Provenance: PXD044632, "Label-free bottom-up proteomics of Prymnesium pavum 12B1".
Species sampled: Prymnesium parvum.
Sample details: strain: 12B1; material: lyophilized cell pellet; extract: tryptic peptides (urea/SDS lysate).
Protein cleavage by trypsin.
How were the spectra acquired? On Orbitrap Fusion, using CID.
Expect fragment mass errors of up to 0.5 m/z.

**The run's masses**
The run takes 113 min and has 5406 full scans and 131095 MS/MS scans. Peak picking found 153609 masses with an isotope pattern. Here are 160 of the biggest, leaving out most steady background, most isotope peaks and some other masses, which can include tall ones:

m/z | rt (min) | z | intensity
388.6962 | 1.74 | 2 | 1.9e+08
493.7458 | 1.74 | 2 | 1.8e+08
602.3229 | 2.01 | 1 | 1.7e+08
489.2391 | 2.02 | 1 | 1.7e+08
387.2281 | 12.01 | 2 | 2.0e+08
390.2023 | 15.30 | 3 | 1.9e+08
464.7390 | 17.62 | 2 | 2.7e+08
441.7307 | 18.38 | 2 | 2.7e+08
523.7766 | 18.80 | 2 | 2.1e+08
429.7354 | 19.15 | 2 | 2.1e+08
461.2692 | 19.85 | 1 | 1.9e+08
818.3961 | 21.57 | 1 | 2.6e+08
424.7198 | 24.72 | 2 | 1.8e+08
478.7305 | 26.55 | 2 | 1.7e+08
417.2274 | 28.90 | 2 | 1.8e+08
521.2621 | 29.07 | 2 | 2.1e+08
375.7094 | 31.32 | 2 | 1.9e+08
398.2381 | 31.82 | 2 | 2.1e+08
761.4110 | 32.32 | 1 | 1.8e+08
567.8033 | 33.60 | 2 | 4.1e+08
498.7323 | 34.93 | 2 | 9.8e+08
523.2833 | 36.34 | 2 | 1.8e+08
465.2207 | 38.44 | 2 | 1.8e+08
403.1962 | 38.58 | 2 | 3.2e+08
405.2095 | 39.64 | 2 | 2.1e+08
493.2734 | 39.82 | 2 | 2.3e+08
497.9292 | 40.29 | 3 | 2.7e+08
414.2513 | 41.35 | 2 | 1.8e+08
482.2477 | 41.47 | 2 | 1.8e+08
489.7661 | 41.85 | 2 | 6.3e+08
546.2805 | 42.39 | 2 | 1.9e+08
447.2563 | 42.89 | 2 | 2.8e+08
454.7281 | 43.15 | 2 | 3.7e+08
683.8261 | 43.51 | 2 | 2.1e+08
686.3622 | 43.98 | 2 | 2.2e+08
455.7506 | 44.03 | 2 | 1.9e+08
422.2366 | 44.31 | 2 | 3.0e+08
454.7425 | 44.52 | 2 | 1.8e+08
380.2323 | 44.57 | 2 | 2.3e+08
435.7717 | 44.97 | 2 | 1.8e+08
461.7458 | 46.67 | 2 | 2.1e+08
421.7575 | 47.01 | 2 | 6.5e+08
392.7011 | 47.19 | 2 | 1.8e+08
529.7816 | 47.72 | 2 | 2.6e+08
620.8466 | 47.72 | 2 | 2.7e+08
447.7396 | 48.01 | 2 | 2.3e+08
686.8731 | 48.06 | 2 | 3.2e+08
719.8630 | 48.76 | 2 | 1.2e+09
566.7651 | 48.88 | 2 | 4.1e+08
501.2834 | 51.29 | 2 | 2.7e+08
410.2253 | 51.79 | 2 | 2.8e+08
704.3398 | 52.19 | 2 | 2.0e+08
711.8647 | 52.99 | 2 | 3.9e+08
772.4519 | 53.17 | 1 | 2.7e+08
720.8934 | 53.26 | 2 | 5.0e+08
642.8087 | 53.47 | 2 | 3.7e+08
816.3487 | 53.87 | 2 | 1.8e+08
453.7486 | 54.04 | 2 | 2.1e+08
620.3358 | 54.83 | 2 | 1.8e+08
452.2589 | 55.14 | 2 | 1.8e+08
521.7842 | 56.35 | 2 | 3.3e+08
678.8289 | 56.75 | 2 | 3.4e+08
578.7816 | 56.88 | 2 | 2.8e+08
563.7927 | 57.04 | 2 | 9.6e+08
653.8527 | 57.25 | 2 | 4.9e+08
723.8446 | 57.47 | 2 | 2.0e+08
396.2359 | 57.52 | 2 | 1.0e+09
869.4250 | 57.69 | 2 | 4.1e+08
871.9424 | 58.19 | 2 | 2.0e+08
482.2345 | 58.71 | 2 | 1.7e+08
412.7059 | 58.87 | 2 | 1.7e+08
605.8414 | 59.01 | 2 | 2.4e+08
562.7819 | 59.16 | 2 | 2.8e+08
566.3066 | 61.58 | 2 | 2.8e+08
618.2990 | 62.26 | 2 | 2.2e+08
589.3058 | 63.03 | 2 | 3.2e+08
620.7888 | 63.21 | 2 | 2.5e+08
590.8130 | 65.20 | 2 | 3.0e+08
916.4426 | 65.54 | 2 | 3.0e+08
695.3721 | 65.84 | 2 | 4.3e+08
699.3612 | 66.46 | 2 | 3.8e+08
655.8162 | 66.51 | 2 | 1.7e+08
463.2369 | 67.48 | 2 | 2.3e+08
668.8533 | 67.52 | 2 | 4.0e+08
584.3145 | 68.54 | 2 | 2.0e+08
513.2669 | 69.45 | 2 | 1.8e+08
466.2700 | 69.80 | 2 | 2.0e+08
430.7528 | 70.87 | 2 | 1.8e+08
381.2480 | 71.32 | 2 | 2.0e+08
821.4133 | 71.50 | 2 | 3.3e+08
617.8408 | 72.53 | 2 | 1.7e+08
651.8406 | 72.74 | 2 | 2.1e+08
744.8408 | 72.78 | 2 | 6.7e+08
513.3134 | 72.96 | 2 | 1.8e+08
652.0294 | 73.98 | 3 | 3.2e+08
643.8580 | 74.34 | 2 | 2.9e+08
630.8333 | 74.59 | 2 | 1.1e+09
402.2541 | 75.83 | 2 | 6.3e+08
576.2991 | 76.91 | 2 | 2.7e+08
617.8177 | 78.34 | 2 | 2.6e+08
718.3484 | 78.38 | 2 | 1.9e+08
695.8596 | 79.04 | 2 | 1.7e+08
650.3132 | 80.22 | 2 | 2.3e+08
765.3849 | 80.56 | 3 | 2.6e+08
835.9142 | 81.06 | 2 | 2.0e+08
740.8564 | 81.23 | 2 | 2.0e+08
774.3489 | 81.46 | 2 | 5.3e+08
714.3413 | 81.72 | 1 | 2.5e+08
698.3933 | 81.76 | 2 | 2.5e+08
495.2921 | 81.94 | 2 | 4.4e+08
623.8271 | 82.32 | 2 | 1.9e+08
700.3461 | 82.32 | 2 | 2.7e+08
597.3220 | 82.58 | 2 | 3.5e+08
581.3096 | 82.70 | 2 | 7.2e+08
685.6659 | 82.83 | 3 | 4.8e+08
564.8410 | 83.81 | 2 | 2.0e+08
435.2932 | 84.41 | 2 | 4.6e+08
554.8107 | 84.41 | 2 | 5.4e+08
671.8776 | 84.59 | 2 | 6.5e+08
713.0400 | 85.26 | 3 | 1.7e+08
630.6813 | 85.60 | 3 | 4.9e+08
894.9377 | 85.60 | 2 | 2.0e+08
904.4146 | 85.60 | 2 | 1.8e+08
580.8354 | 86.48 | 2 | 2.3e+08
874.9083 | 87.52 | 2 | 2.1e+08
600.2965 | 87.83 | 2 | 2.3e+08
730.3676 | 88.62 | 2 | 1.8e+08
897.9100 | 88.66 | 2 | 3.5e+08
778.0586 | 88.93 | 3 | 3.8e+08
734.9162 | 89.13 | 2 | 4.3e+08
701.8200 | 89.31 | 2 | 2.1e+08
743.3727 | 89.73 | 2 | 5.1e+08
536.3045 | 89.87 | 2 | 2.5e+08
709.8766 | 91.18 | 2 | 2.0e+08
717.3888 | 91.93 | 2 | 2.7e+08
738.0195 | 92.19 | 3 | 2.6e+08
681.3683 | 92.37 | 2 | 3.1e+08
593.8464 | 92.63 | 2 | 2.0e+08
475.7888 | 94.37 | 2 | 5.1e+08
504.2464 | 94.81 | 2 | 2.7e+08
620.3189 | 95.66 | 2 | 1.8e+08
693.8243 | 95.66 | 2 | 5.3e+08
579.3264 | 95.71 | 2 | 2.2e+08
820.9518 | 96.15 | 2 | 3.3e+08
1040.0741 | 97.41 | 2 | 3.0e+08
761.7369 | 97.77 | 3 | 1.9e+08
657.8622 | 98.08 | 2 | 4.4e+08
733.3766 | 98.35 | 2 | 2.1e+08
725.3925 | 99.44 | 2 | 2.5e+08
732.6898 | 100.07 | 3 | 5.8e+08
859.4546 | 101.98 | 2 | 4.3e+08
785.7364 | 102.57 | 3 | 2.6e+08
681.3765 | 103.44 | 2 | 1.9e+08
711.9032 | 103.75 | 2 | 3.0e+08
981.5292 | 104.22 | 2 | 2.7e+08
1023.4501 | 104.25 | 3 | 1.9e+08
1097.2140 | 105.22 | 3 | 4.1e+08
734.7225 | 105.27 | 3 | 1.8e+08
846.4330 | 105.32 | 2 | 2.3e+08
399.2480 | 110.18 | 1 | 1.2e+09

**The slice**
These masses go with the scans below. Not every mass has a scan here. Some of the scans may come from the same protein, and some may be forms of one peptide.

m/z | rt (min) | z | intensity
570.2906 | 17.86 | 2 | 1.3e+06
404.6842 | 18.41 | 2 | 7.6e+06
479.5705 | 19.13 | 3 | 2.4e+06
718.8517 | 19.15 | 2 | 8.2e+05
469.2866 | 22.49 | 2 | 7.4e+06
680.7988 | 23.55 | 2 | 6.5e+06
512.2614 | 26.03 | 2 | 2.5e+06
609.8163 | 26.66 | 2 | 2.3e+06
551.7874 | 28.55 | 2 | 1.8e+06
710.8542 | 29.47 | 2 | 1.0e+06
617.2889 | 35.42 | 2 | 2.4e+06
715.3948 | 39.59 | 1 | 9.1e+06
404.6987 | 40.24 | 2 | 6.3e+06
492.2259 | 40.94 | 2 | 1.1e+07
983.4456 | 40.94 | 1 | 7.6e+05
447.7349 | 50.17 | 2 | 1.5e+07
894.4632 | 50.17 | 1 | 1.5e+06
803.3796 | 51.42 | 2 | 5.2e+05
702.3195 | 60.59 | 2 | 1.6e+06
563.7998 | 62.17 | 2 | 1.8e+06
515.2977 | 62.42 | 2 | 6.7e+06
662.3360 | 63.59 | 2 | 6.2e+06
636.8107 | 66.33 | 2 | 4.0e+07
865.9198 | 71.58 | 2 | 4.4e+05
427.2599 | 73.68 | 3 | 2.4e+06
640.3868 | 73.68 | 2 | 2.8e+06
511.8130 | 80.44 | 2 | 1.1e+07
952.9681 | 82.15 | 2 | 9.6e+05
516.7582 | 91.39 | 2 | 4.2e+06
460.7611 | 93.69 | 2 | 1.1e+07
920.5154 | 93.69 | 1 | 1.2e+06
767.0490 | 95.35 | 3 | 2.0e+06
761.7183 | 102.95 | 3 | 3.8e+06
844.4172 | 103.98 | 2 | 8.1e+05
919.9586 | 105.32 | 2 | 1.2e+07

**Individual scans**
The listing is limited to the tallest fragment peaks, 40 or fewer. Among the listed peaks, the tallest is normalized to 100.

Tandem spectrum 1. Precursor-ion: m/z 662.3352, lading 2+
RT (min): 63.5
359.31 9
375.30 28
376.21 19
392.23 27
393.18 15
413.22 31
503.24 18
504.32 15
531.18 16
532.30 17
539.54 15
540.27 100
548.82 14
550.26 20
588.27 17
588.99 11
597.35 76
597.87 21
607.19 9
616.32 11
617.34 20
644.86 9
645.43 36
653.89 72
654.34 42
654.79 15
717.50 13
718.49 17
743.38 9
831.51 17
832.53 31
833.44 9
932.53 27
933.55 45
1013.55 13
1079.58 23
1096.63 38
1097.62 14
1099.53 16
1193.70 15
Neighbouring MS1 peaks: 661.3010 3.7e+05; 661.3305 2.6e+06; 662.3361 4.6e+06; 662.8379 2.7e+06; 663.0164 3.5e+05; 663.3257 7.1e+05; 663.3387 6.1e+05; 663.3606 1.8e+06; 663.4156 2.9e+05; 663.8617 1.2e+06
Peak identities: 375.30 is y(3) +TVR | 503.24 is y(4) +Q | 616.32 is y(5) +L | 717.50 is y(6) +T | 359.31 is y(6)^2+ | 831.51 is y(7) +N | 932.53 is y(8) +T | 392.23 is b(3) +MPY | 607.19 is b(5) +TN
What it could be:
1. MPYTNTLQTVR	high

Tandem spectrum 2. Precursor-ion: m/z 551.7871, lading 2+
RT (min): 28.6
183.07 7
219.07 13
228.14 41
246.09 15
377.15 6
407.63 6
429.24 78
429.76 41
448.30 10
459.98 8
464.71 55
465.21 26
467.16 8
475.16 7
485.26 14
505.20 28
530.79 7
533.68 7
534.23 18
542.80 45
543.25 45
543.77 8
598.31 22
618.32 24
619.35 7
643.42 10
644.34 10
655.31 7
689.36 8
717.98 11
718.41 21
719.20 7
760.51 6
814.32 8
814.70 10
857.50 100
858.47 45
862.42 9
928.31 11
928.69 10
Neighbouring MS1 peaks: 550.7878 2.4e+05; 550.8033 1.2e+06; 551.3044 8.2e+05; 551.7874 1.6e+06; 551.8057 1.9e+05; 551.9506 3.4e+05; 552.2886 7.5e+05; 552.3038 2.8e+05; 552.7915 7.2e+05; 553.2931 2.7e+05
Peak identities: 377.15 is y(3) +TEK | 448.30 is y(4) +A | 505.20 is y(5) +G | 618.32 is y(6) +L | 689.36 is y(7) +A | 760.51 is y(8) +A | 857.50 is y(9) +P | 429.24 is y(9)^2+ | 928.69 is y(10) +A | 464.71 is y(10)^2+ | 246.09 is b(3) +SSA | 485.26 is b(6) +PAA | 598.31 is b(7) +L | 655.31 is b(8) +G | 228.14 is b(3)-H2O | 467.16 is b(6)-H2O | 542.80 is prec-H2O^2+ | 619.35 is y(6) isotope | 858.47 is y(9) isotope
What it could be:
1. SSAPAALGATEK	high

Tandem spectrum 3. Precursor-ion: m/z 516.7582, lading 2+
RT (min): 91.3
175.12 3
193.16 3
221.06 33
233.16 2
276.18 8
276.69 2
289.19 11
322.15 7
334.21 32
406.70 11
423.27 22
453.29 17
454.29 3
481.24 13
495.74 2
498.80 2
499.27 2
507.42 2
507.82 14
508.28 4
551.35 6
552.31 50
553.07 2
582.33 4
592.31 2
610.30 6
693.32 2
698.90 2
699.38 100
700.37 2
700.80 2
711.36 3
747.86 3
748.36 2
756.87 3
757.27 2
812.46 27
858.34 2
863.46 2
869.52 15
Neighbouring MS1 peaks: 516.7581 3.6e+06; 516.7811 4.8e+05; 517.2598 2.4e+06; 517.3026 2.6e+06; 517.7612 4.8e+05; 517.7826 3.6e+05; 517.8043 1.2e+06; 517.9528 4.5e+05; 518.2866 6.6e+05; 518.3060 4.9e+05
Peak identities: 175.12 is y(1) +R | 322.15 is y(2) +F | 423.27 is y(3) +T | 552.31 is y(4) +E | 276.69 is y(4)^2+ | 699.38 is y(5) +F | 812.46 is y(6) +L | 406.70 is y(6)^2+ | 869.52 is y(7) +G | 221.06 is b(2) +YG | 334.21 is b(3) +L | 481.24 is b(4) +F | 610.30 is b(5) +E | 711.36 is b(6) +T | 858.34 is b(7) +F | 592.31 is b(5)-H2O | 693.32 is b(6)-H2O | 193.16 is a(2) | 453.29 is a(4) | 582.33 is a(5) | 507.82 is prec-H2O^2+ | 700.37 is y(5) isotope
What it could be:
1. YGLFETFR	high

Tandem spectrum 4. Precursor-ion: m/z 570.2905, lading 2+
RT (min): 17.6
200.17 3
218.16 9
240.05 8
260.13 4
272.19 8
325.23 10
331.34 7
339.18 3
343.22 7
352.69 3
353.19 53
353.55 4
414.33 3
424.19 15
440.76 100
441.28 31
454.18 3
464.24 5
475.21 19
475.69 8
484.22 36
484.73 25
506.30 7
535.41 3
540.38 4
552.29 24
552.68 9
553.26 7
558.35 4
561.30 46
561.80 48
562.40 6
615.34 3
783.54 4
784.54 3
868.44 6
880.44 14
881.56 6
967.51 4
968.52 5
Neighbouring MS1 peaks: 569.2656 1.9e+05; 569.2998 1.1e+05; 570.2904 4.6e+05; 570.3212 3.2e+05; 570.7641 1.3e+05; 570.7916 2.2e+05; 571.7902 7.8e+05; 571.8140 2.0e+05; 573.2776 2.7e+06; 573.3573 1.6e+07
Peak identities: 272.19 is y(2) +PR | 343.22 is y(3) +A | 414.33 is y(4) +A | 558.35 is y(6) +SG | 615.34 is y(7) +G | 783.54 is y(9) +PA | 880.44 is y(10) +P | 440.76 is y(10)^2+ | 967.51 is y(11) +S | 484.22 is y(11)^2+ | 260.13 is b(3) +TAS | 868.44 is b(11) | 325.23 is y(3)-H2O | 540.38 is y(6)-H2O | 475.21 is y(11)-H2O^2+ | 339.18 is b(4)-H2O | 561.30 is prec-H2O^2+ | 881.56 is y(10) isotope
What it could be:
1. TASPPAGSGAAPR	high

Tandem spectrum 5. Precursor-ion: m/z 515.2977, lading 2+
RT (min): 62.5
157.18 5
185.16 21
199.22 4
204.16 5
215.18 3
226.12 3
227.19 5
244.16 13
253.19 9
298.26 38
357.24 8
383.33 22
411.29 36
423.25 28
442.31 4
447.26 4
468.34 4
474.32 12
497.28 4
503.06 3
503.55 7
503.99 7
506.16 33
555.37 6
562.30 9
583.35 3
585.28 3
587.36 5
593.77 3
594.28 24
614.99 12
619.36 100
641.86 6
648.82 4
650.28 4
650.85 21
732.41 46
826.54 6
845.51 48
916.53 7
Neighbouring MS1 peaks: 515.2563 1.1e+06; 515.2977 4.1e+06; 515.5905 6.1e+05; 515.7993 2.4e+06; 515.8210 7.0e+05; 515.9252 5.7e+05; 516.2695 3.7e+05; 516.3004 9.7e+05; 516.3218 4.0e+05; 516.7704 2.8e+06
Peak identities: 204.16 is y(2) +GK | 447.26 is y(5) +SGV | 562.30 is y(6) +D | 619.36 is y(7) +G | 732.41 is y(8) +I | 845.51 is y(9) +L | 423.25 is y(9)^2+ | 916.53 is y(10) +A | 185.16 is b(2) +IA | 298.26 is b(3) +L | 411.29 is b(4) +I | 468.34 is b(5) +G | 583.35 is b(6) +D | 826.54 is b(9) +SGV | 215.18 is y(5)-H2O^2+ | 157.18 is a(2) | 383.33 is a(4) | 555.37 is a(6) | 506.16 is prec-H2O^2+
What it could be:
1. IALIGDSGVGK	high

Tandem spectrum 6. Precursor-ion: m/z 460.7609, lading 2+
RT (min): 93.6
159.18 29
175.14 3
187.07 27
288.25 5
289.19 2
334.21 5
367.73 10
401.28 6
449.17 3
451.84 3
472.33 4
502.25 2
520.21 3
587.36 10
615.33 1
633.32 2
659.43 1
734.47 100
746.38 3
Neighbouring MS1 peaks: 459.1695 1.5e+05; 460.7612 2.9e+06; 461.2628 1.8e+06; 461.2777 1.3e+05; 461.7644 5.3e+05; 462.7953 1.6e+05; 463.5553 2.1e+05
Peak identities: 175.14 is y(1) +R | 288.25 is y(2) +L | 401.28 is y(3) +I | 472.33 is y(4) +A | 587.36 is y(5) +D | 734.47 is y(6) +F | 367.73 is y(6)^2+ | 187.07 is b(2) +SV | 334.21 is b(3) +F | 449.17 is b(4) +D | 520.21 is b(5) +A | 633.32 is b(6) +I | 746.38 is b(7) +L | 502.25 is b(5)-H2O | 615.33 is b(6)-H2O | 159.18 is a(2) | 451.84 is prec-H2O^2+
What it could be:
1. SVFDAILR	high

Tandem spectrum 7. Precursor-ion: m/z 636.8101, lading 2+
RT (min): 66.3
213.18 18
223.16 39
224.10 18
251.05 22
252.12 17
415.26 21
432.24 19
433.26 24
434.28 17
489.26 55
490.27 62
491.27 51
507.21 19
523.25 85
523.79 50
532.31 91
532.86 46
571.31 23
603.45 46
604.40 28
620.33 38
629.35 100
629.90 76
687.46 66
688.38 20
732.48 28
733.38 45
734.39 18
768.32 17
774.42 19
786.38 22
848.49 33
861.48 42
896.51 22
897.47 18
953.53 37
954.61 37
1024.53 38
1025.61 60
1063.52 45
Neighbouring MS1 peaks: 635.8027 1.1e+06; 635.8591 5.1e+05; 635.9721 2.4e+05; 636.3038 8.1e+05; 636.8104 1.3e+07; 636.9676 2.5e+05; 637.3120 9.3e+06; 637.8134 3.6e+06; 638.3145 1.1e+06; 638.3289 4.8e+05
Peak identities: -
What it could be: no confident match

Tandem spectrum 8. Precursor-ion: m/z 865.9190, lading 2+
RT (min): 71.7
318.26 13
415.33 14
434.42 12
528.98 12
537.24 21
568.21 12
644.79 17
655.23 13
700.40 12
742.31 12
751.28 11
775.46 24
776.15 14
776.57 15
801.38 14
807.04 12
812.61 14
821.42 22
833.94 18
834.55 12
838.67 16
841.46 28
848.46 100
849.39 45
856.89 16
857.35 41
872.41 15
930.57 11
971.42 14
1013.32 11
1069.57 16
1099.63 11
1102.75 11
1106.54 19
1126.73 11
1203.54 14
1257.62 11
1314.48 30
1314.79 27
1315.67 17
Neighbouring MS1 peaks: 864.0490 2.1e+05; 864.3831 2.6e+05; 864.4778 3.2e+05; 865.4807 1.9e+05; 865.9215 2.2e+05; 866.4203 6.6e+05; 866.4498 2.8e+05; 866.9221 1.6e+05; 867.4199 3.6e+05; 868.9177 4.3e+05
Peak identities: 537.24 is y(4) | 700.40 is y(5) +Y | 801.38 is y(6) +T | 872.41 is y(7) +A | 971.42 is y(8) +V | 1099.63 is y(9) +Q | 1257.62 is y(11) +GT | 1314.48 is y(12) +G | 318.26 is b(3) +AM[Oxidation]V | 930.57 is b(10) | 742.31 is b(8)-H2O | 841.46 is b(9)-H2O | 857.35 is prec-H2O^2+
What it could be:
1. AM[Oxidation]VVGGTQVATYDQFK	high

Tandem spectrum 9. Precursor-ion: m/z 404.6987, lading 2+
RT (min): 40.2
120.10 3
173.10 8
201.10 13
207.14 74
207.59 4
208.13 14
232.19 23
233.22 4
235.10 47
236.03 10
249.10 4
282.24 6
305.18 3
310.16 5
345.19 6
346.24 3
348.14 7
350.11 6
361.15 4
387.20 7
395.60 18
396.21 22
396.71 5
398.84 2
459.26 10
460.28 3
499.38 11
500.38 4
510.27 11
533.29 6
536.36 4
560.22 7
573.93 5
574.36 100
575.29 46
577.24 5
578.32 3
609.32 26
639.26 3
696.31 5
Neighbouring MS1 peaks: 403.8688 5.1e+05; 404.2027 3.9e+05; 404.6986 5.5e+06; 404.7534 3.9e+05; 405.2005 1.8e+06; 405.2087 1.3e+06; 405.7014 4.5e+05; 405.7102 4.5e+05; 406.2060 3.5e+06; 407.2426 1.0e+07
Peak identities: 232.19 is y(2) +GR | 345.19 is y(3) +L | 459.26 is y(4) +N | 574.36 is y(5) +D | 361.15 is y(6)^2+ +F | 235.10 is b(2) +SF | 350.11 is b(3) +D | 577.24 is b(5) +NL | 560.22 is b(5)-NH3 | 207.14 is a(2) | 395.60 is prec-H2O^2+ | 120.10 is immonium F | 460.28 is y(4) isotope | 575.29 is y(5) isotope
What it could be:
1. SFDNLGR	medium

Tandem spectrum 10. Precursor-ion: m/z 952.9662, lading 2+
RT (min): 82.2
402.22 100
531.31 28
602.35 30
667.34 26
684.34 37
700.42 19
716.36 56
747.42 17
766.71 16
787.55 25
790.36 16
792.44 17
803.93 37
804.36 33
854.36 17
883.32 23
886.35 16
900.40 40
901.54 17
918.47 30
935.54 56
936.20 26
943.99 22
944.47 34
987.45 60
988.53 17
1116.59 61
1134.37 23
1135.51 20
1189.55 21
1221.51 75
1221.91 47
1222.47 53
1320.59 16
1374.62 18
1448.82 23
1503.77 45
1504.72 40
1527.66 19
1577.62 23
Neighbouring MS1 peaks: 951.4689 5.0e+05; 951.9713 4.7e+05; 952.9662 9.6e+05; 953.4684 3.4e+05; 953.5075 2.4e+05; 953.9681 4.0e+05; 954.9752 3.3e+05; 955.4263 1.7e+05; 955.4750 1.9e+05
Peak identities: 402.22 is y(4) | 531.31 is y(5) +E | 602.35 is y(6) +A | 716.36 is y(7) +N | 787.55 is y(8) +A | 900.40 is y(9) +L | 987.45 is y(10) +S | 1134.37 is y(11) +F | 1221.51 is y(12) +S | 1320.59 is y(13) +V | 1448.82 is y(14) +Q | 1577.62 is y(15) +E | 684.34 is b(6) | 918.47 is b(8) +SF | 1189.55 is b(11) +SLA | 1374.62 is b(13) +NA | 1503.77 is b(14) +E | 883.32 is y(9)-NH3 | 667.34 is b(6)-NH3 | 943.99 is prec-H2O^2+ | 1135.51 is y(11) isotope | 1504.72 is b(14) isotope
What it could be:
1. NNVEQVSFSLANAEPSAK	high

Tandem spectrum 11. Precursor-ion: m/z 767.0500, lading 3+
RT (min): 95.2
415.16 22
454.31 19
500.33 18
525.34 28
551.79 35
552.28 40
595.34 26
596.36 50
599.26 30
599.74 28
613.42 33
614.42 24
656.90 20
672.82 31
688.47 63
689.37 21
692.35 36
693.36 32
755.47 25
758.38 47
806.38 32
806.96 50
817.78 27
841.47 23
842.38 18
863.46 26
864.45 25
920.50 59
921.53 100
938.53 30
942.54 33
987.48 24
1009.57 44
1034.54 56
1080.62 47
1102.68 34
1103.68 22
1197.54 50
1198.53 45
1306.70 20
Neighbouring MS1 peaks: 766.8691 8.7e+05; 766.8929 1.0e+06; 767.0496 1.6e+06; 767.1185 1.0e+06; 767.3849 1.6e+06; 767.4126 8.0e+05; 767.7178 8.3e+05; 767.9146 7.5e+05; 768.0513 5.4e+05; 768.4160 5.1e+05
Peak identities: 596.36 is y(5) | 987.48 is y(8) +NNY | 1197.54 is y(10) +PI | 599.26 is y(10)^2+ | 672.82 is y(11)^2+ +M[Oxidation] | 806.38 is y(14)^2+ +PGI | 688.47 is b(7) | 1102.68 is b(11) | 552.28 is b(11)^2+ | 656.90 is b(13)^2+ +PI | 689.37 is b(7) isotope | 1103.68 is b(11) isotope | 1198.53 is y(10) isotope
What it could be:
1. GIHAPVLPGIM[Oxidation]PINNYGGFC[Carbamidomethyl]R	fairly high

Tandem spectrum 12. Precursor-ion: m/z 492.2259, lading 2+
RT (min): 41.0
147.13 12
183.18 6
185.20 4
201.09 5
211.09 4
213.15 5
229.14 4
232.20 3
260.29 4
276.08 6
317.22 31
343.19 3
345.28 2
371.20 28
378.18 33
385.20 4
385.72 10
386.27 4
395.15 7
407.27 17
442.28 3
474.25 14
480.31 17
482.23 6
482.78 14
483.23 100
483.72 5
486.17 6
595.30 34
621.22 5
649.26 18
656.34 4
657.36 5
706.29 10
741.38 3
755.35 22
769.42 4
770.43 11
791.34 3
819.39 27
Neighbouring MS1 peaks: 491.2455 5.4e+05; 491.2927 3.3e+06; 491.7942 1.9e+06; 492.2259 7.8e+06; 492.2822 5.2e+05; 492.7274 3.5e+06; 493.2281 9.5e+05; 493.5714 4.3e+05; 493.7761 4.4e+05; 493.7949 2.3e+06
Peak identities: 147.13 is y(1) +K | 260.29 is y(2) +I | 317.22 is y(3) +G | 480.31 is y(4) +Y | 595.30 is y(5) +D | 755.35 is y(6) +C[Carbamidomethyl] | 378.18 is y(6)^2+ | 229.14 is b(2) +EV | 211.09 is b(2)-H2O | 371.20 is b(3)-H2O | 486.17 is b(4)-H2O | 649.26 is b(5)-H2O | 706.29 is b(6)-H2O | 819.39 is b(7)-H2O | 201.09 is a(2) | 483.23 is prec-H2O^2+
What it could be:
1. EVC[Carbamidomethyl]DYGIK	high

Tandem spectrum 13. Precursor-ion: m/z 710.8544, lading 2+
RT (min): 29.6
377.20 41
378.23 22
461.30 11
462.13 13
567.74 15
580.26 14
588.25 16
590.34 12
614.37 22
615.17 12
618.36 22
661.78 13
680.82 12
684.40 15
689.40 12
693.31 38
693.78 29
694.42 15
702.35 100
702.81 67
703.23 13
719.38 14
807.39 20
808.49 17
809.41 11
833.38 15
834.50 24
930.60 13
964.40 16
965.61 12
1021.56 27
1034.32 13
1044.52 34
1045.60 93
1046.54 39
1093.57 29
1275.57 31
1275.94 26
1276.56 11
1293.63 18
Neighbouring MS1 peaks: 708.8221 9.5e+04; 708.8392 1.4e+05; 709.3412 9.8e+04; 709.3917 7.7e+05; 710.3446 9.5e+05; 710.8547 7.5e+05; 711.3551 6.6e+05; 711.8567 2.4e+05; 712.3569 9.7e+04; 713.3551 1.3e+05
Peak identities: 377.20 is y(3) +TEK | 807.39 is y(7) | 614.37 is b(6) | 1044.52 is b(10) | 693.31 is b(7)-H2O or y(6)-NH3 | 702.35 is prec-H2O^2+ | 702.81 is prec-NH3^2+
What it could be:
1. VSTLGRPMSDTEK	fairly high

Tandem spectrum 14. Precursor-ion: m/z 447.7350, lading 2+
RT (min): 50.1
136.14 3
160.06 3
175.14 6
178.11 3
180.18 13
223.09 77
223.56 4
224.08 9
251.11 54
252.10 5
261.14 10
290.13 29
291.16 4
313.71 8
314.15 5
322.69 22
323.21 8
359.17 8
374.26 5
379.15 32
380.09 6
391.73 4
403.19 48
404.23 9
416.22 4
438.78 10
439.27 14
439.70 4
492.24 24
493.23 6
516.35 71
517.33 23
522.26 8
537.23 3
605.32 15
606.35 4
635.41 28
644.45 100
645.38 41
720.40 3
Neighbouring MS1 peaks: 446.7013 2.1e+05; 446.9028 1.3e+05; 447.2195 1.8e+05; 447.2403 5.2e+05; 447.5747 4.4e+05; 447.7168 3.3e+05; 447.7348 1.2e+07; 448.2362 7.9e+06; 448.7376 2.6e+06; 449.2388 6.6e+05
Peak identities: 175.14 is y(1) +R | 290.13 is y(2) +D | 403.19 is y(3) +L | 516.35 is y(4) +I | 644.45 is y(5) +Q | 322.69 is y(5)^2+ | 251.11 is b(2) +SY | 379.15 is b(3) +Q | 492.24 is b(4) +I | 605.32 is b(5) +L | 720.40 is b(6) +D | 313.71 is y(5)-H2O^2+ | 223.09 is a(2) | 438.78 is prec-H2O^2+ | 136.14 is immonium Y | 380.09 is b(3) isotope | 493.23 is b(4) isotope | 517.33 is y(4) isotope | 606.35 is b(5) isotope | 645.38 is y(5) isotope
What it could be:
1. SYQILDR	high

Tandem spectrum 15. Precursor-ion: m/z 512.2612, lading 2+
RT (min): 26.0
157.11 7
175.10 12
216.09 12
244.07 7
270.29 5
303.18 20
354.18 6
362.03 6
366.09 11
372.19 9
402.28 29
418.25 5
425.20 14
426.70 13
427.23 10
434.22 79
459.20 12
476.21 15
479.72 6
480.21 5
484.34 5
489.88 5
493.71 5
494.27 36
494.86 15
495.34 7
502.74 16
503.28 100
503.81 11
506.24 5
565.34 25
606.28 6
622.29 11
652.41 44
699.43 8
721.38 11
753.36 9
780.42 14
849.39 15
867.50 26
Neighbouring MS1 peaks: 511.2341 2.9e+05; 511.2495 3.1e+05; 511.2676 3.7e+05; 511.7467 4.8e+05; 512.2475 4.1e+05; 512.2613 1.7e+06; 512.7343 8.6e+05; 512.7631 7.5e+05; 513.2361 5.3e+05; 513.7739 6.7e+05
Peak identities: 175.10 is y(1) +R | 303.18 is y(2) +Q | 402.28 is y(3) +V | 565.34 is y(4) +Y | 652.41 is y(5) +S | 780.42 is y(6) +Q | 867.50 is y(7) +S | 434.22 is y(7)^2+ | 244.07 is b(3) +GVS | 372.19 is b(4) +Q | 459.20 is b(5) +S | 622.29 is b(6) +Y | 721.38 is b(7) +V | 849.39 is b(8) +Q | 354.18 is b(4)-H2O | 216.09 is a(3) | 503.28 is prec-H2O^2+
What it could be:
1. GVSQSYVQR	high

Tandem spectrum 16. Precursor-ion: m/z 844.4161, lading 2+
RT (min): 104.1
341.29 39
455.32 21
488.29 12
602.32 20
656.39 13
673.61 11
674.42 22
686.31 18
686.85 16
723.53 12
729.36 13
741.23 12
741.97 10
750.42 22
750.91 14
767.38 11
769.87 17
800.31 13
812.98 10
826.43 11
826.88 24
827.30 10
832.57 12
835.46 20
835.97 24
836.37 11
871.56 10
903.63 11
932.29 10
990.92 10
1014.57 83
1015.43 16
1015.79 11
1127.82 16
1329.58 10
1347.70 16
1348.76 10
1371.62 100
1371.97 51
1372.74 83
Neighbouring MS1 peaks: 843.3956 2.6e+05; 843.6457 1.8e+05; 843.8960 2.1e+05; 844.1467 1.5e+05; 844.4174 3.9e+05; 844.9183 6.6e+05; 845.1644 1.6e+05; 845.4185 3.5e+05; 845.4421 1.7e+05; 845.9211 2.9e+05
Peak identities: 341.29 is y(3) +PPK | 488.29 is y(4) +F | 1014.57 is y(8) | 1371.62 is y(11) +PFI | 750.42 is y(12)^2+ +Q | 674.42 is b(6) | 1347.70 is b(11) | 656.39 is b(6)-H2O | 1329.58 is b(11)-H2O | 835.46 is prec-H2O^2+ | 1015.43 is y(8) isotope | 1348.76 is b(11) isotope
What it could be:
1. TSQPFISFEYFPPK	fairly high

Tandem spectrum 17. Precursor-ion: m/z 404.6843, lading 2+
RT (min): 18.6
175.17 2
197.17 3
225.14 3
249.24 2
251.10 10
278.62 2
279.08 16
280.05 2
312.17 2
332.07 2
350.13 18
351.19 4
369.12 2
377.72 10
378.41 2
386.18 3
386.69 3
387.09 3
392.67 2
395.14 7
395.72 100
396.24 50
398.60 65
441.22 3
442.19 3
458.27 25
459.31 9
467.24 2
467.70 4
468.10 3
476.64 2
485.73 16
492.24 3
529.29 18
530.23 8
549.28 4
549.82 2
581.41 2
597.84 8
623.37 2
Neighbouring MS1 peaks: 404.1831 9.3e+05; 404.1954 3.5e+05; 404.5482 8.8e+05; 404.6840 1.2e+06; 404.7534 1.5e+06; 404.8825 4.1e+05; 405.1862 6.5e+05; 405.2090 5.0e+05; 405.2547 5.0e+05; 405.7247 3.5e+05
Peak identities: -
What it could be: no confident match

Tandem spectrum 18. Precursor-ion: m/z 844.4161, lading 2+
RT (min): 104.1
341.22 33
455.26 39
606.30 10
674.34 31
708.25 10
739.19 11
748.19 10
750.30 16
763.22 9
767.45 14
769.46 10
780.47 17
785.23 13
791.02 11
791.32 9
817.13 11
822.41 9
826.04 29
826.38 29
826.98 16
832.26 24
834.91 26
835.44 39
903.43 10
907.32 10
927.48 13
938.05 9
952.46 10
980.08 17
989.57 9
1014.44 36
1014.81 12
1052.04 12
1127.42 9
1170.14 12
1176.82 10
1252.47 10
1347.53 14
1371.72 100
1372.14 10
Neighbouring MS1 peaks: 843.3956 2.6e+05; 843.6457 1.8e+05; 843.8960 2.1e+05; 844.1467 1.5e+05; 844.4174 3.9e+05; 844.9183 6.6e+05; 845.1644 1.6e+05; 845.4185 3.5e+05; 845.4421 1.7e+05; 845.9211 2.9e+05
Same precursor as scan 16 and at about the same time. The peaks in common include that scan's b(6), b(11), y(3), y(8), y(11) and y(12)^2+.
Peak identities: 341.22 is y(3) +PPK | 780.47 is y(6) +EYF | 927.48 is y(7) +F | 1014.44 is y(8) +S | 1371.72 is y(11) +PFI | 750.30 is y(12)^2+ +Q | 674.34 is b(6) | 1347.53 is b(11) | 455.26 is y(7)-H2O^2+ | 835.44 is prec-H2O^2+
What it could be:
1. TSQPFISFEYFPPK	high

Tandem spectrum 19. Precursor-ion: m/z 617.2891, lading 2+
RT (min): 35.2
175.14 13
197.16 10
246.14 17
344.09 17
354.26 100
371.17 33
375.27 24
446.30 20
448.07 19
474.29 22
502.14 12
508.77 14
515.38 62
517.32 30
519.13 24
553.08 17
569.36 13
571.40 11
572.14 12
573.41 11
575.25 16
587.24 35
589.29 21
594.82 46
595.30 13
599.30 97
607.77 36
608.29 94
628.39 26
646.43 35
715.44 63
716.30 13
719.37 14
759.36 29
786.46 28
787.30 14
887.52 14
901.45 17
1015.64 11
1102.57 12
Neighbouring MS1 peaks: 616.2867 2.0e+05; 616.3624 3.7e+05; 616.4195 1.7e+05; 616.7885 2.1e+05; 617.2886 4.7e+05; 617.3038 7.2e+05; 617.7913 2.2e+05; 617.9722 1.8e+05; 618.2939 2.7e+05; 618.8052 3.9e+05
Peak identities: 515.38 is y(5) | 628.39 is y(6) +L | 715.44 is y(7) +S | 786.46 is y(8) +A | 901.45 is y(9) +D | 1015.64 is y(10) +N | 1102.57 is y(11) +S | 448.07 is b(4) | 519.13 is b(5) +A | 719.37 is b(7) +SL | 887.52 is b(9) +PA | 502.14 is b(5)-NH3 | 589.29 is b(6)-NH3 | 608.29 is prec-H2O^2+ | 716.30 is y(7) isotope | 787.30 is y(8) isotope
What it could be:
1. MSNDASLPAAEK	high

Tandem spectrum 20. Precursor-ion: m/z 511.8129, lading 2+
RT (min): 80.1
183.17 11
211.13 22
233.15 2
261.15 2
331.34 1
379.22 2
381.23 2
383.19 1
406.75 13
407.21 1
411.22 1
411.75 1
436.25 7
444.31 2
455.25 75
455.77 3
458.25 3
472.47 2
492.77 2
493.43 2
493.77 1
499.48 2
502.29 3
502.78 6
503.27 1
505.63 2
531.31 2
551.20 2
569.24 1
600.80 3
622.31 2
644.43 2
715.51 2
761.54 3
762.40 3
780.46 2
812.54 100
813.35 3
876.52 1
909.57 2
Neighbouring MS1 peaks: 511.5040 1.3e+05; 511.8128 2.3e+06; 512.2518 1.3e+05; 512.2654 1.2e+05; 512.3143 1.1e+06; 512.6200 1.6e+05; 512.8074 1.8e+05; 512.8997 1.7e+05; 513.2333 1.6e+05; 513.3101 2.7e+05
Peak identities: 531.31 is y(5) | 644.43 is y(6) +L | 715.51 is y(7) +A | 812.54 is y(8) +P | 406.75 is y(8)^2+ | 455.25 is y(9)^2+ +P | 211.13 is b(2) +IP | 379.22 is b(4) +PA | 876.52 is b(9) | 183.17 is a(2) | 502.78 is prec-H2O^2+ | 813.35 is y(8) isotope
What it could be:
1. IPPALAEALK	high

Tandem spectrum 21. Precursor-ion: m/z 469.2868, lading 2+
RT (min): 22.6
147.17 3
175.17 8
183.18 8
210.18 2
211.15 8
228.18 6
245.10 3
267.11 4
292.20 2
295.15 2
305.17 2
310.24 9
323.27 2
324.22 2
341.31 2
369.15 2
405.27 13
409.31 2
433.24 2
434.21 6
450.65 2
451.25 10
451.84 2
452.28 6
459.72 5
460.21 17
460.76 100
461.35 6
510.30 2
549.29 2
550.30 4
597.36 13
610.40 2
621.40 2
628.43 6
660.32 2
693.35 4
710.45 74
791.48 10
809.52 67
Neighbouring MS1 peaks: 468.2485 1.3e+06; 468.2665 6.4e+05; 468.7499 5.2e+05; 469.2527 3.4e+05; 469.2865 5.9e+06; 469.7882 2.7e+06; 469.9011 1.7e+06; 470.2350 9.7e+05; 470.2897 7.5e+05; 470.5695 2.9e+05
Peak identities: -
What it could be: unidentified

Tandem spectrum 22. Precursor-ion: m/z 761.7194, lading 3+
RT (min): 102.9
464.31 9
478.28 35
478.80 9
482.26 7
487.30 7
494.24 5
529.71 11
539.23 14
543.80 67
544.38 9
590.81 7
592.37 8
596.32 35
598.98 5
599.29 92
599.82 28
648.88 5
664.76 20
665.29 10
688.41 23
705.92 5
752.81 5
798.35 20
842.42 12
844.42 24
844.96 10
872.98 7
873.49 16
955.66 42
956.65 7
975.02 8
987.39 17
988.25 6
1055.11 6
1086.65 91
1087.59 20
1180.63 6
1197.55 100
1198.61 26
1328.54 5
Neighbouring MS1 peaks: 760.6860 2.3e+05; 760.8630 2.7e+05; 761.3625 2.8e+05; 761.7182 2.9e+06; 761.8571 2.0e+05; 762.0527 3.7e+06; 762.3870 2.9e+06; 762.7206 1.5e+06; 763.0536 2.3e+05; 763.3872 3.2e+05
Against scan 11, the neutral mass is about 15.99 Da lighter. The peaks in common include that scan's b(7), y(5), y(8), y(10) and y(10)^2+. Moved by the same mass, divided by the ion's charge: that scan's b(11) to 1086.65, b(11)^2+ to 543.80, b(13)^2+ to 648.88, y(11)^2+ to 664.76, y(14)^2+ to 798.35.
Peak identities: 482.26 is y(3) +FC[Carbamidomethyl]R | 539.23 is y(4) +G | 596.32 is y(5) +G | 987.39 is y(8) +NNY | 494.24 is y(8)^2+ | 1197.55 is y(10) +PI | 599.29 is y(10)^2+ | 1328.54 is y(11) +M | 664.76 is y(11)^2+ | 798.35 is y(14)^2+ +PGI | 688.41 is b(7) | 842.42 is b(9) +PG | 955.66 is b(10) +I | 478.28 is b(10)^2+ | 1086.65 is b(11) +M | 543.80 is b(11)^2+ | 592.37 is b(12)^2+ +P | 648.88 is b(13)^2+ +I | 705.92 is b(14)^2+ +N | 844.42 is b(16)^2+ +NY | 872.98 is b(17)^2+ +G | 975.02 is b(19)^2+ +GF | 1055.11 is b(20)^2+ +C[Carbamidomethyl] | 464.31 is y(3)-H2O | 956.65 is b(10) isotope | 988.25 is y(8) isotope | 1087.59 is b(11) isotope | 1198.61 is y(10) isotope
What it could be:
1. GIHAPVLPGIMPINNYGGFC[Carbamidomethyl]R	high

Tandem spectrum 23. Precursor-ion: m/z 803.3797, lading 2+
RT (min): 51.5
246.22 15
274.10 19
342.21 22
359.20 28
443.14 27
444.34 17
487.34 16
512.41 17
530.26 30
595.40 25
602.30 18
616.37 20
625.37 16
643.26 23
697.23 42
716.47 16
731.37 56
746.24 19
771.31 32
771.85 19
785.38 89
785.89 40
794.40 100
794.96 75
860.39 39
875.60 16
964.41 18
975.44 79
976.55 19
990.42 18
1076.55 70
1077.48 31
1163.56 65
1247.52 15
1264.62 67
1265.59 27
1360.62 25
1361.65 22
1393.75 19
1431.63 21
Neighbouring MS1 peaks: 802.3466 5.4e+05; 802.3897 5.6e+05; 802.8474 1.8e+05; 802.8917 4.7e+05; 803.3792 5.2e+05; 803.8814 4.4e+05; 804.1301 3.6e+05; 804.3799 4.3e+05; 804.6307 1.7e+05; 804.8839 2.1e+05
Peak identities: 246.22 is y(2) +AR | 359.20 is y(3) +L | 487.34 is y(4) +Q | 616.37 is y(5) +E | 731.37 is y(6) +D | 860.39 is y(7) +E | 975.44 is y(8) +D | 1076.55 is y(9) +T | 1163.56 is y(10) +S | 1264.62 is y(11) +T | 1393.75 is y(12) +E | 697.23 is y(12)^2+ | 342.21 is b(3) +VLE | 443.14 is b(4) +T | 530.26 is b(5) +S | 746.24 is b(7) +TD | 990.42 is b(9) +ED | 1247.52 is b(11) +EQ | 1360.62 is b(12) +L | 1431.63 is b(13) +A | 512.41 is b(5)-H2O | 794.40 is prec-H2O^2+ | 976.55 is y(8) isotope | 1077.48 is y(9) isotope | 1265.59 is y(11) isotope | 1361.65 is b(12) isotope
What it could be:
1. VLETSTDEDEQLAR	high

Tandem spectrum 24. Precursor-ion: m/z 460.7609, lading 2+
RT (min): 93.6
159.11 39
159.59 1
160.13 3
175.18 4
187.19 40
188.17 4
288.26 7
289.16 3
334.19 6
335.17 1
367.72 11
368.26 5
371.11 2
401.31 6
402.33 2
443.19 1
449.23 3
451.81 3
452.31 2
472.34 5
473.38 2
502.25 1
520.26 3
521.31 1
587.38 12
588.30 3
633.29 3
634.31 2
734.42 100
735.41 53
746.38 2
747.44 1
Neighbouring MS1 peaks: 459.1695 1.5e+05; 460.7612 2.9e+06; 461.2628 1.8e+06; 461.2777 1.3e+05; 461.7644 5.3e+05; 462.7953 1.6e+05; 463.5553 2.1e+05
The same precursor as scan 6 and at about the same time. Recurring here: scan 6's b(7), y(1), y(2), y(3), y(4), y(5), y(6) and y(6)^2+.
Peak identities: 175.18 is y(1) +R | 288.26 is y(2) +L | 401.31 is y(3) +I | 472.34 is y(4) +A | 587.38 is y(5) +D | 734.42 is y(6) +F | 367.72 is y(6)^2+ | 187.19 is b(2) +SV | 334.19 is b(3) +F | 449.23 is b(4) +D | 520.26 is b(5) +A | 633.29 is b(6) +I | 746.38 is b(7) +L | 502.25 is b(5)-H2O | 159.11 is a(2) | 451.81 is prec-H2O^2+ | 402.33 is y(3) isotope | 473.38 is y(4) isotope | 521.31 is b(5) isotope | 588.30 is y(5) isotope | 735.41 is y(6) isotope | 747.44 is b(7) isotope
What it could be:
1. SVFDAILR	high

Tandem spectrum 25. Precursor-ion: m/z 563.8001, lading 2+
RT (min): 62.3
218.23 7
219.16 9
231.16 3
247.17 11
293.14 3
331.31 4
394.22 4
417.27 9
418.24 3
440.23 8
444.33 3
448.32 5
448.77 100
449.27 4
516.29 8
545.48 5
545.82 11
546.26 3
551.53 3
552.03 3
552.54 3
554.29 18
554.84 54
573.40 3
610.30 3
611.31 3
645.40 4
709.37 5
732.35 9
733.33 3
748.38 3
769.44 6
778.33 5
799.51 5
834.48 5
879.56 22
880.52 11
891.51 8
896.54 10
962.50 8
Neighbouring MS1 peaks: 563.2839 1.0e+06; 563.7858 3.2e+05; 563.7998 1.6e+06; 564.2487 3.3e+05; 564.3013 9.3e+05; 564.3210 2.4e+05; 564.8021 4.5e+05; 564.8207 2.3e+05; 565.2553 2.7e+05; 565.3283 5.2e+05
Peak identities: 218.23 is y(2) +AK | 331.31 is y(3) +L | 444.33 is y(4) +L | 573.40 is y(5) +E | 799.51 is y(7) +PE | 896.54 is y(8) +P | 448.77 is y(8)^2+ | 231.16 is b(2) +ET | 554.29 is b(5) +PPE | 879.56 is y(8)-NH3 | 778.33 is b(7)-H2O | 891.51 is b(8)-H2O | 962.50 is b(9)-H2O | 554.84 is prec-H2O^2+ | 880.52 is y(8)-NH3 isotope
What it could be:
1. ETPPEELLAK	fairly high

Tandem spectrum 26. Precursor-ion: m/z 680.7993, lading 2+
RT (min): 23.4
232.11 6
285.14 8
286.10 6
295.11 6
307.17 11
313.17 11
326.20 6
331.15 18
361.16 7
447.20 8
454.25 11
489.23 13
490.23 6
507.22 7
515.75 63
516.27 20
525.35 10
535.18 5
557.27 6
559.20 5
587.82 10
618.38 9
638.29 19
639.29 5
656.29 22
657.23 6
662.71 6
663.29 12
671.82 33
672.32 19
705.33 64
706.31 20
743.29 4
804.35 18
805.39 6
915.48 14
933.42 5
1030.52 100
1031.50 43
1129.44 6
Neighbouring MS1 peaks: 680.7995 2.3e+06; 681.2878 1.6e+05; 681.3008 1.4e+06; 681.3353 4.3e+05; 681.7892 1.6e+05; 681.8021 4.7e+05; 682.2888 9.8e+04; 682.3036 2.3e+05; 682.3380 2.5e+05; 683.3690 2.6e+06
Peak identities: 232.11 is y(2) +GR | 361.16 is y(3) +E | 489.23 is y(4) +Q | 618.38 is y(5) +E | 705.33 is y(6) +S | 804.35 is y(7) +V | 933.42 is y(8) +E | 1030.52 is y(9) +P | 515.75 is y(9)^2+ | 559.20 is y(10)^2+ +S | 587.82 is y(11)^2+ +G | 331.15 is b(4) | 557.27 is b(6) +PE | 656.29 is b(7) +V | 743.29 is b(8) +S | 1129.44 is b(11) +EQE | 915.48 is y(8)-H2O | 313.17 is b(4)-H2O | 638.29 is b(7)-H2O | 671.82 is prec-H2O^2+ | 490.23 is y(4) isotope | 657.23 is b(7) isotope | 706.31 is y(6) isotope | 805.39 is y(7) isotope | 1031.50 is y(9) isotope
What it could be:
1. ADGSPEVSEQEGR	high

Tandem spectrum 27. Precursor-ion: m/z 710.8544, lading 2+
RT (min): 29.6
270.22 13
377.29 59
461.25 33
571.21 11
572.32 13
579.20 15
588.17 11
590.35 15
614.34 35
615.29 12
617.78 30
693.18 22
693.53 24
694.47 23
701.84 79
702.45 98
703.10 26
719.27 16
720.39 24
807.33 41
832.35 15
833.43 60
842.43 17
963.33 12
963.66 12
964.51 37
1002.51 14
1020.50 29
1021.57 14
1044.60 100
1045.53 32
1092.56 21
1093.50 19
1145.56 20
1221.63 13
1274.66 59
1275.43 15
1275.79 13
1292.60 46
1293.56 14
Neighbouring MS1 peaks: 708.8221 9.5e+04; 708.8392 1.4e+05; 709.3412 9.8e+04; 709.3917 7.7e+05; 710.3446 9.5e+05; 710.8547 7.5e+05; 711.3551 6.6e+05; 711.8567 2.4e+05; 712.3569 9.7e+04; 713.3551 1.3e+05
Same precursor as scan 13 and at about the same time. Recurring here: scan 13's b(6), b(10), y(3) and y(7).
Peak identities: 377.29 is y(3) +TEK | 579.20 is y(5) +SD | 807.33 is y(7) +PM | 963.33 is y(8) +R | 1020.50 is y(9) +G | 617.78 is y(11)^2+ +TL | 614.34 is b(6) | 842.43 is b(8) +PM | 1044.60 is b(10) +SD | 1145.56 is b(11) +T | 1274.66 is b(12) +E | 1002.51 is y(9)-H2O | 270.22 is b(3)-H2O | 701.84 is prec-H2O^2+ | 615.29 is b(6) isotope | 1021.57 is y(9) isotope | 1045.53 is b(10) isotope
What it could be:
1. VSTLGRPMSDTEK	high

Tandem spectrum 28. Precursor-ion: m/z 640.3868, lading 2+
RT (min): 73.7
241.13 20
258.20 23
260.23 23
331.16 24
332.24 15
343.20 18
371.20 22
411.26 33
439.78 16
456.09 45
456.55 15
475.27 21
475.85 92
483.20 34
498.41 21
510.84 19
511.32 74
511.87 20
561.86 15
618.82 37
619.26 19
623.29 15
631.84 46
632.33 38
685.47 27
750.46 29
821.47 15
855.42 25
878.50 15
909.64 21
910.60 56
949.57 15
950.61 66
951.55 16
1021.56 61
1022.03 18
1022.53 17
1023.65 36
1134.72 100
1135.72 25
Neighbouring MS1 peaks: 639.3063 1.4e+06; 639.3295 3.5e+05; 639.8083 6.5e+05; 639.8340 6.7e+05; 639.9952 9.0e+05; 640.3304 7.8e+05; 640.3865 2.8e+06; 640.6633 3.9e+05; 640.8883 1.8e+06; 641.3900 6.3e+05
Peak identities: 260.23 is y(2) +LK | 331.16 is y(3) +A | 909.64 is y(9) | 511.87 is y(10)^2+ +I | 258.20 is b(2) +TR | 371.20 is b(3) +I | 949.57 is b(9) | 475.27 is b(9)^2+ | 510.84 is b(10)^2+ +A | 241.13 is b(2)-NH3 | 619.26 is b(6)-NH3 | 343.20 is a(3) | 631.84 is prec-H2O^2+ | 632.33 is prec-NH3^2+
What it could be:
1. TRIPPALAEALK	fairly high

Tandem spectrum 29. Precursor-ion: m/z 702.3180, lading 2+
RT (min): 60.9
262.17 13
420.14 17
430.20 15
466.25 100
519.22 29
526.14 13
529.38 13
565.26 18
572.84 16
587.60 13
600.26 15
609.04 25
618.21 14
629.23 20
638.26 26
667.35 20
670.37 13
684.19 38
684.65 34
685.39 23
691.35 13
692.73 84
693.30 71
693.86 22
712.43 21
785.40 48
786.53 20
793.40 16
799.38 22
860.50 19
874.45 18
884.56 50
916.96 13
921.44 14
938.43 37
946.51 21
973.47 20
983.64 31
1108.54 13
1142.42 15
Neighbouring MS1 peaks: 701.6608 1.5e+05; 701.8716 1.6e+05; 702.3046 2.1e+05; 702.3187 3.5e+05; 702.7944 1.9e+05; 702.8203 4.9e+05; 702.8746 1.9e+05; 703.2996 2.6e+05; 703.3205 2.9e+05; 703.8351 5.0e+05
Peak identities: 262.17 is y(2) +SR | 466.25 is y(4) +GF | 565.26 is y(5) +V | 712.43 is y(6) +F | 799.38 is y(7) +S | 946.51 is y(8) +M[Oxidation] | 638.26 is y(12)^2+ | 938.43 is b(10) | 1142.42 is b(12) +GF | 921.44 is b(10)-NH3 | 430.20 is a(6) | 693.30 is prec-H2O^2+
What it could be:
1. AGGGSQM[Oxidation]SFVGFSR	high

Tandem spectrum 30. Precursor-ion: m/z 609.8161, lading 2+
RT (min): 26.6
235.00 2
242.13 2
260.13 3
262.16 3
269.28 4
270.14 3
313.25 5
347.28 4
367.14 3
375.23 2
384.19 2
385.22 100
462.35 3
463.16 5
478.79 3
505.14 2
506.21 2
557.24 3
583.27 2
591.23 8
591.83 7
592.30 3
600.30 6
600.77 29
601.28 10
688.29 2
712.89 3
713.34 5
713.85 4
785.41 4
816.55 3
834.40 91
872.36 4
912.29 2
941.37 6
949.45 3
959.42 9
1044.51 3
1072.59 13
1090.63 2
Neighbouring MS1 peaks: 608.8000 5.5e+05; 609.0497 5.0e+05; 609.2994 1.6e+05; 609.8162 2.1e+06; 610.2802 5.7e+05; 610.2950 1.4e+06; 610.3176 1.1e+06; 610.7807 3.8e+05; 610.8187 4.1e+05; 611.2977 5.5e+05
Peak identities: 260.13 is y(2) +LK | 347.28 is y(3) +S | 834.40 is y(8) | 949.45 is y(9) +D | 270.14 is b(2) +RL | 385.22 is b(3) +D | 785.41 is b(7) | 872.36 is b(8) +S | 959.42 is b(9) +S | 1072.59 is b(10) +L | 591.23 is y(6)-NH3 | 367.14 is b(3)-H2O | 941.37 is b(9)-H2O | 583.27 is a(5) | 600.77 is prec-H2O^2+
What it could be:
1. RLDPESSSSLK	high

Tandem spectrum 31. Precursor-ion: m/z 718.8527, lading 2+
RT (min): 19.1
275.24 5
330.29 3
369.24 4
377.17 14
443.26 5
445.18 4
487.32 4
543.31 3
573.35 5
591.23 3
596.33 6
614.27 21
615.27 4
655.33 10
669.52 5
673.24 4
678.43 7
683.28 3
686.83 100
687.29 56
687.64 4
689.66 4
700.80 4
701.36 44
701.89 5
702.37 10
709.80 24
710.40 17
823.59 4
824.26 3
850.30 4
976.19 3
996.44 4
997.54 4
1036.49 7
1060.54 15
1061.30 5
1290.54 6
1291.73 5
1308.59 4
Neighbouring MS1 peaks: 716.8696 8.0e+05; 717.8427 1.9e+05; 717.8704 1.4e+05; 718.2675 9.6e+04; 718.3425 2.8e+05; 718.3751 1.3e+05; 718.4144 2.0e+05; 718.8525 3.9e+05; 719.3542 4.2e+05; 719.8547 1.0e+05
Relative to scan 13, this peptide measures about 16.00 Da heavier. Recurring here: scan 13's b(6) and y(3). Shifted by that mass: scan 13's b(10) to 1060.54.
Peak identities: 377.17 is y(3) +TEK | 1036.49 is y(9) | 669.52 is y(12)^2+ +STL | 614.27 is b(6) | 1060.54 is b(10) | 1290.54 is b(12) +TE | 596.33 is b(6)-H2O | 709.80 is prec-H2O^2+ | 615.27 is b(6) isotope | 1291.73 is b(12) isotope
What it could be:
1. VSTLGRPM[Oxidation]SDTEK	fairly high

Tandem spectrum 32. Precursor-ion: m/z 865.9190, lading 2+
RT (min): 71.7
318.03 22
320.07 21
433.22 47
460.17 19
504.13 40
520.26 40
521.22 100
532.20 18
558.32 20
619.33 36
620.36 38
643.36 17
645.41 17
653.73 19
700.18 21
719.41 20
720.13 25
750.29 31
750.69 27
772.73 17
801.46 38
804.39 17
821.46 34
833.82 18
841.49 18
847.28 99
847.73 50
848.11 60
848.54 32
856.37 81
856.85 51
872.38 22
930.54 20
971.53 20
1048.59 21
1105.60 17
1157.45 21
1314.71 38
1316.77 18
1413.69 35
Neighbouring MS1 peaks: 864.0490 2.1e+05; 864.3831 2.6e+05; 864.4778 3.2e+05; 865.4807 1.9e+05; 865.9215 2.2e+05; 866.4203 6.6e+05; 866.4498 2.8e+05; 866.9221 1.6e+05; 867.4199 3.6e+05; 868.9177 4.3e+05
The same precursor as scan 8 and at about the same time. The peaks in common include that scan's b(3), b(10), y(5), y(6), y(7), y(8) and y(12).
Peak identities: 700.18 is y(5) | 801.46 is y(6) +T | 872.38 is y(7) +A | 971.53 is y(8) +V | 1314.71 is y(12) | 1413.69 is y(13) +V | 318.03 is b(3) +AM[Oxidation]V | 930.54 is b(10) | 841.49 is b(9)-H2O | 856.85 is prec-H2O^2+
What it could be:
1. AM[Oxidation]VVGGTQVATYDQFK	fairly high

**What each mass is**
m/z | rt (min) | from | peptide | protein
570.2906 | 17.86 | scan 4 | TASPPAGSGAAPR | H(+)-exporting diphosphatase (A0AB34IAJ1)
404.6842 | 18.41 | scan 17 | not assigned | -
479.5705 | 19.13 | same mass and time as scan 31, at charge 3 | VSTLGRPM[Oxidation]SDTEK | Adenosylhomocysteinase (A0AB34J6W0)
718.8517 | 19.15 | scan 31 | VSTLGRPM[Oxidation]SDTEK | Adenosylhomocysteinase (A0AB34J6W0)
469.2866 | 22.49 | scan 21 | not assigned | -
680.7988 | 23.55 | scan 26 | ADGSPEVSEQEGR | Uncharacterized protein (A0AB34IFX8)
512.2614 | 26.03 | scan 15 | GVSQSYVQR | H(+)-exporting diphosphatase (A0AB34IAJ1)
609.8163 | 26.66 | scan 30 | RLDPESSSSLK | H(+)-exporting diphosphatase (A0AB34IAJ1)
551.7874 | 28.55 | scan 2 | SSAPAALGATEK | WW domain-containing protein (A0AB34K2Q3)
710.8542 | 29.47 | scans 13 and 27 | VSTLGRPMSDTEK | Adenosylhomocysteinase (A0AB34J6W0)
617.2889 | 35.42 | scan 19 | MSNDASLPAAEK | Mitochondrial 2-oxoglutarate/malate carrier protein (A0AB34J449)
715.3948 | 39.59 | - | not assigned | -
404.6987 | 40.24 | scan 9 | SFDNLGR (uncertain) | Uncharacterized protein (A0AB34IFX8), if the peptide is right
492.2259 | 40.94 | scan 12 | EVC[Carbamidomethyl]DYGIK | Adenosylhomocysteinase (A0AB34J6W0)
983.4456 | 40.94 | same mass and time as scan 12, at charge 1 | EVC[Carbamidomethyl]DYGIK | Adenosylhomocysteinase (A0AB34J6W0)
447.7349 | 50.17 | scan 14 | SYQILDR | Adenosylhomocysteinase (A0AB34J6W0)
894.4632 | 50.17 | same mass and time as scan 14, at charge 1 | SYQILDR | Adenosylhomocysteinase (A0AB34J6W0)
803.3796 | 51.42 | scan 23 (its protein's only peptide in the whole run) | VLETSTDEDEQLAR | Uncharacterized protein (A0AB34IMI1) (rests on one peptide)
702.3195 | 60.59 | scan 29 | AGGGSQM[Oxidation]SFVGFSR | Mitochondrial 2-oxoglutarate/malate carrier protein (A0AB34J449)
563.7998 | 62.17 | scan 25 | ETPPEELLAK | -
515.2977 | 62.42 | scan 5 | IALIGDSGVGK | Uncharacterized protein (A0AB34IFX8)
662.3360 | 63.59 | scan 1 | MPYTNTLQTVR | Mitochondrial 2-oxoglutarate/malate carrier protein (A0AB34J449)
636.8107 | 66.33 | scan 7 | not assigned | -
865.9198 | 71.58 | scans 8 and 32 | AM[Oxidation]VVGGTQVATYDQFK | Mitochondrial 2-oxoglutarate/malate carrier protein (A0AB34J449)
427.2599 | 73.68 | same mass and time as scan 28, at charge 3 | TRIPPALAEALK | Adenosylhomocysteinase (A0AB34J6W0)
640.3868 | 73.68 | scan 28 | TRIPPALAEALK | Adenosylhomocysteinase (A0AB34J6W0)
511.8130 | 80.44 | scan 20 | IPPALAEALK | Adenosylhomocysteinase (A0AB34J6W0)
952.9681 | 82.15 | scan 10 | NNVEQVSFSLANAEPSAK | WW domain-containing protein (A0AB34K2Q3)
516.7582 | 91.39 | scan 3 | YGLFETFR | Mitochondrial 2-oxoglutarate/malate carrier protein (A0AB34J449)
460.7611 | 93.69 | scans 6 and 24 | SVFDAILR | Mitochondrial 2-oxoglutarate/malate carrier protein (A0AB34J449)
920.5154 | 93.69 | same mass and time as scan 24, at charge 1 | SVFDAILR | Mitochondrial 2-oxoglutarate/malate carrier protein (A0AB34J449)
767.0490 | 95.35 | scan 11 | GIHAPVLPGIM[Oxidation]PINNYGGFC[Carbamidomethyl]R | Adenosylhomocysteinase (A0AB34J6W0)
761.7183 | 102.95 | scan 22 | GIHAPVLPGIMPINNYGGFC[Carbamidomethyl]R | Adenosylhomocysteinase (A0AB34J6W0)
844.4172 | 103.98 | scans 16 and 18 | TSQPFISFEYFPPK | Adenosylhomocysteinase (A0AB34J6W0)
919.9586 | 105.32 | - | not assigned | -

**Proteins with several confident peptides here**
- Scans 1, 3, 6, 8, 19, 24, 29 and 32: 6 peptides of Mitochondrial 2-oxoglutarate/malate carrier protein (AB1Y20_005852, A0AB34J449). These scans cover residues 46-59, 89-96, 135-146, 151-158, 179-194 and 245-255 of its 300 residues.
- Scans 2 and 10: 2 peptides of WW domain-containing protein (AB1Y20_016021, A0AB34K2Q3). These scans cover residues 344-355 and 696-713 of its 893 residues.
- Scans 4, 15 and 30: 3 peptides of H(+)-exporting diphosphatase (AB1Y20_016671, A0AB34IAJ1). These scans cover residues 154-162, 286-296 and 510-522 of its 544 residues.
- Scans 5 and 26: 2 peptides of Uncharacterized protein (AB1Y20_014324, A0AB34IFX8). These scans cover residues 113-123 and 233-245 of its 307 residues. Scan 9 may belong here too.
- Scans 11, 12, 13, 14, 16, 18, 20, 22, 27, 28 and 31: 7 peptides of Adenosylhomocysteinase (AB1Y20_002064, A0AB34J6W0). These scans cover residues 58-71, 135-142, 209-221, 279-299, 306-317 and 361-367 of its 882 residues.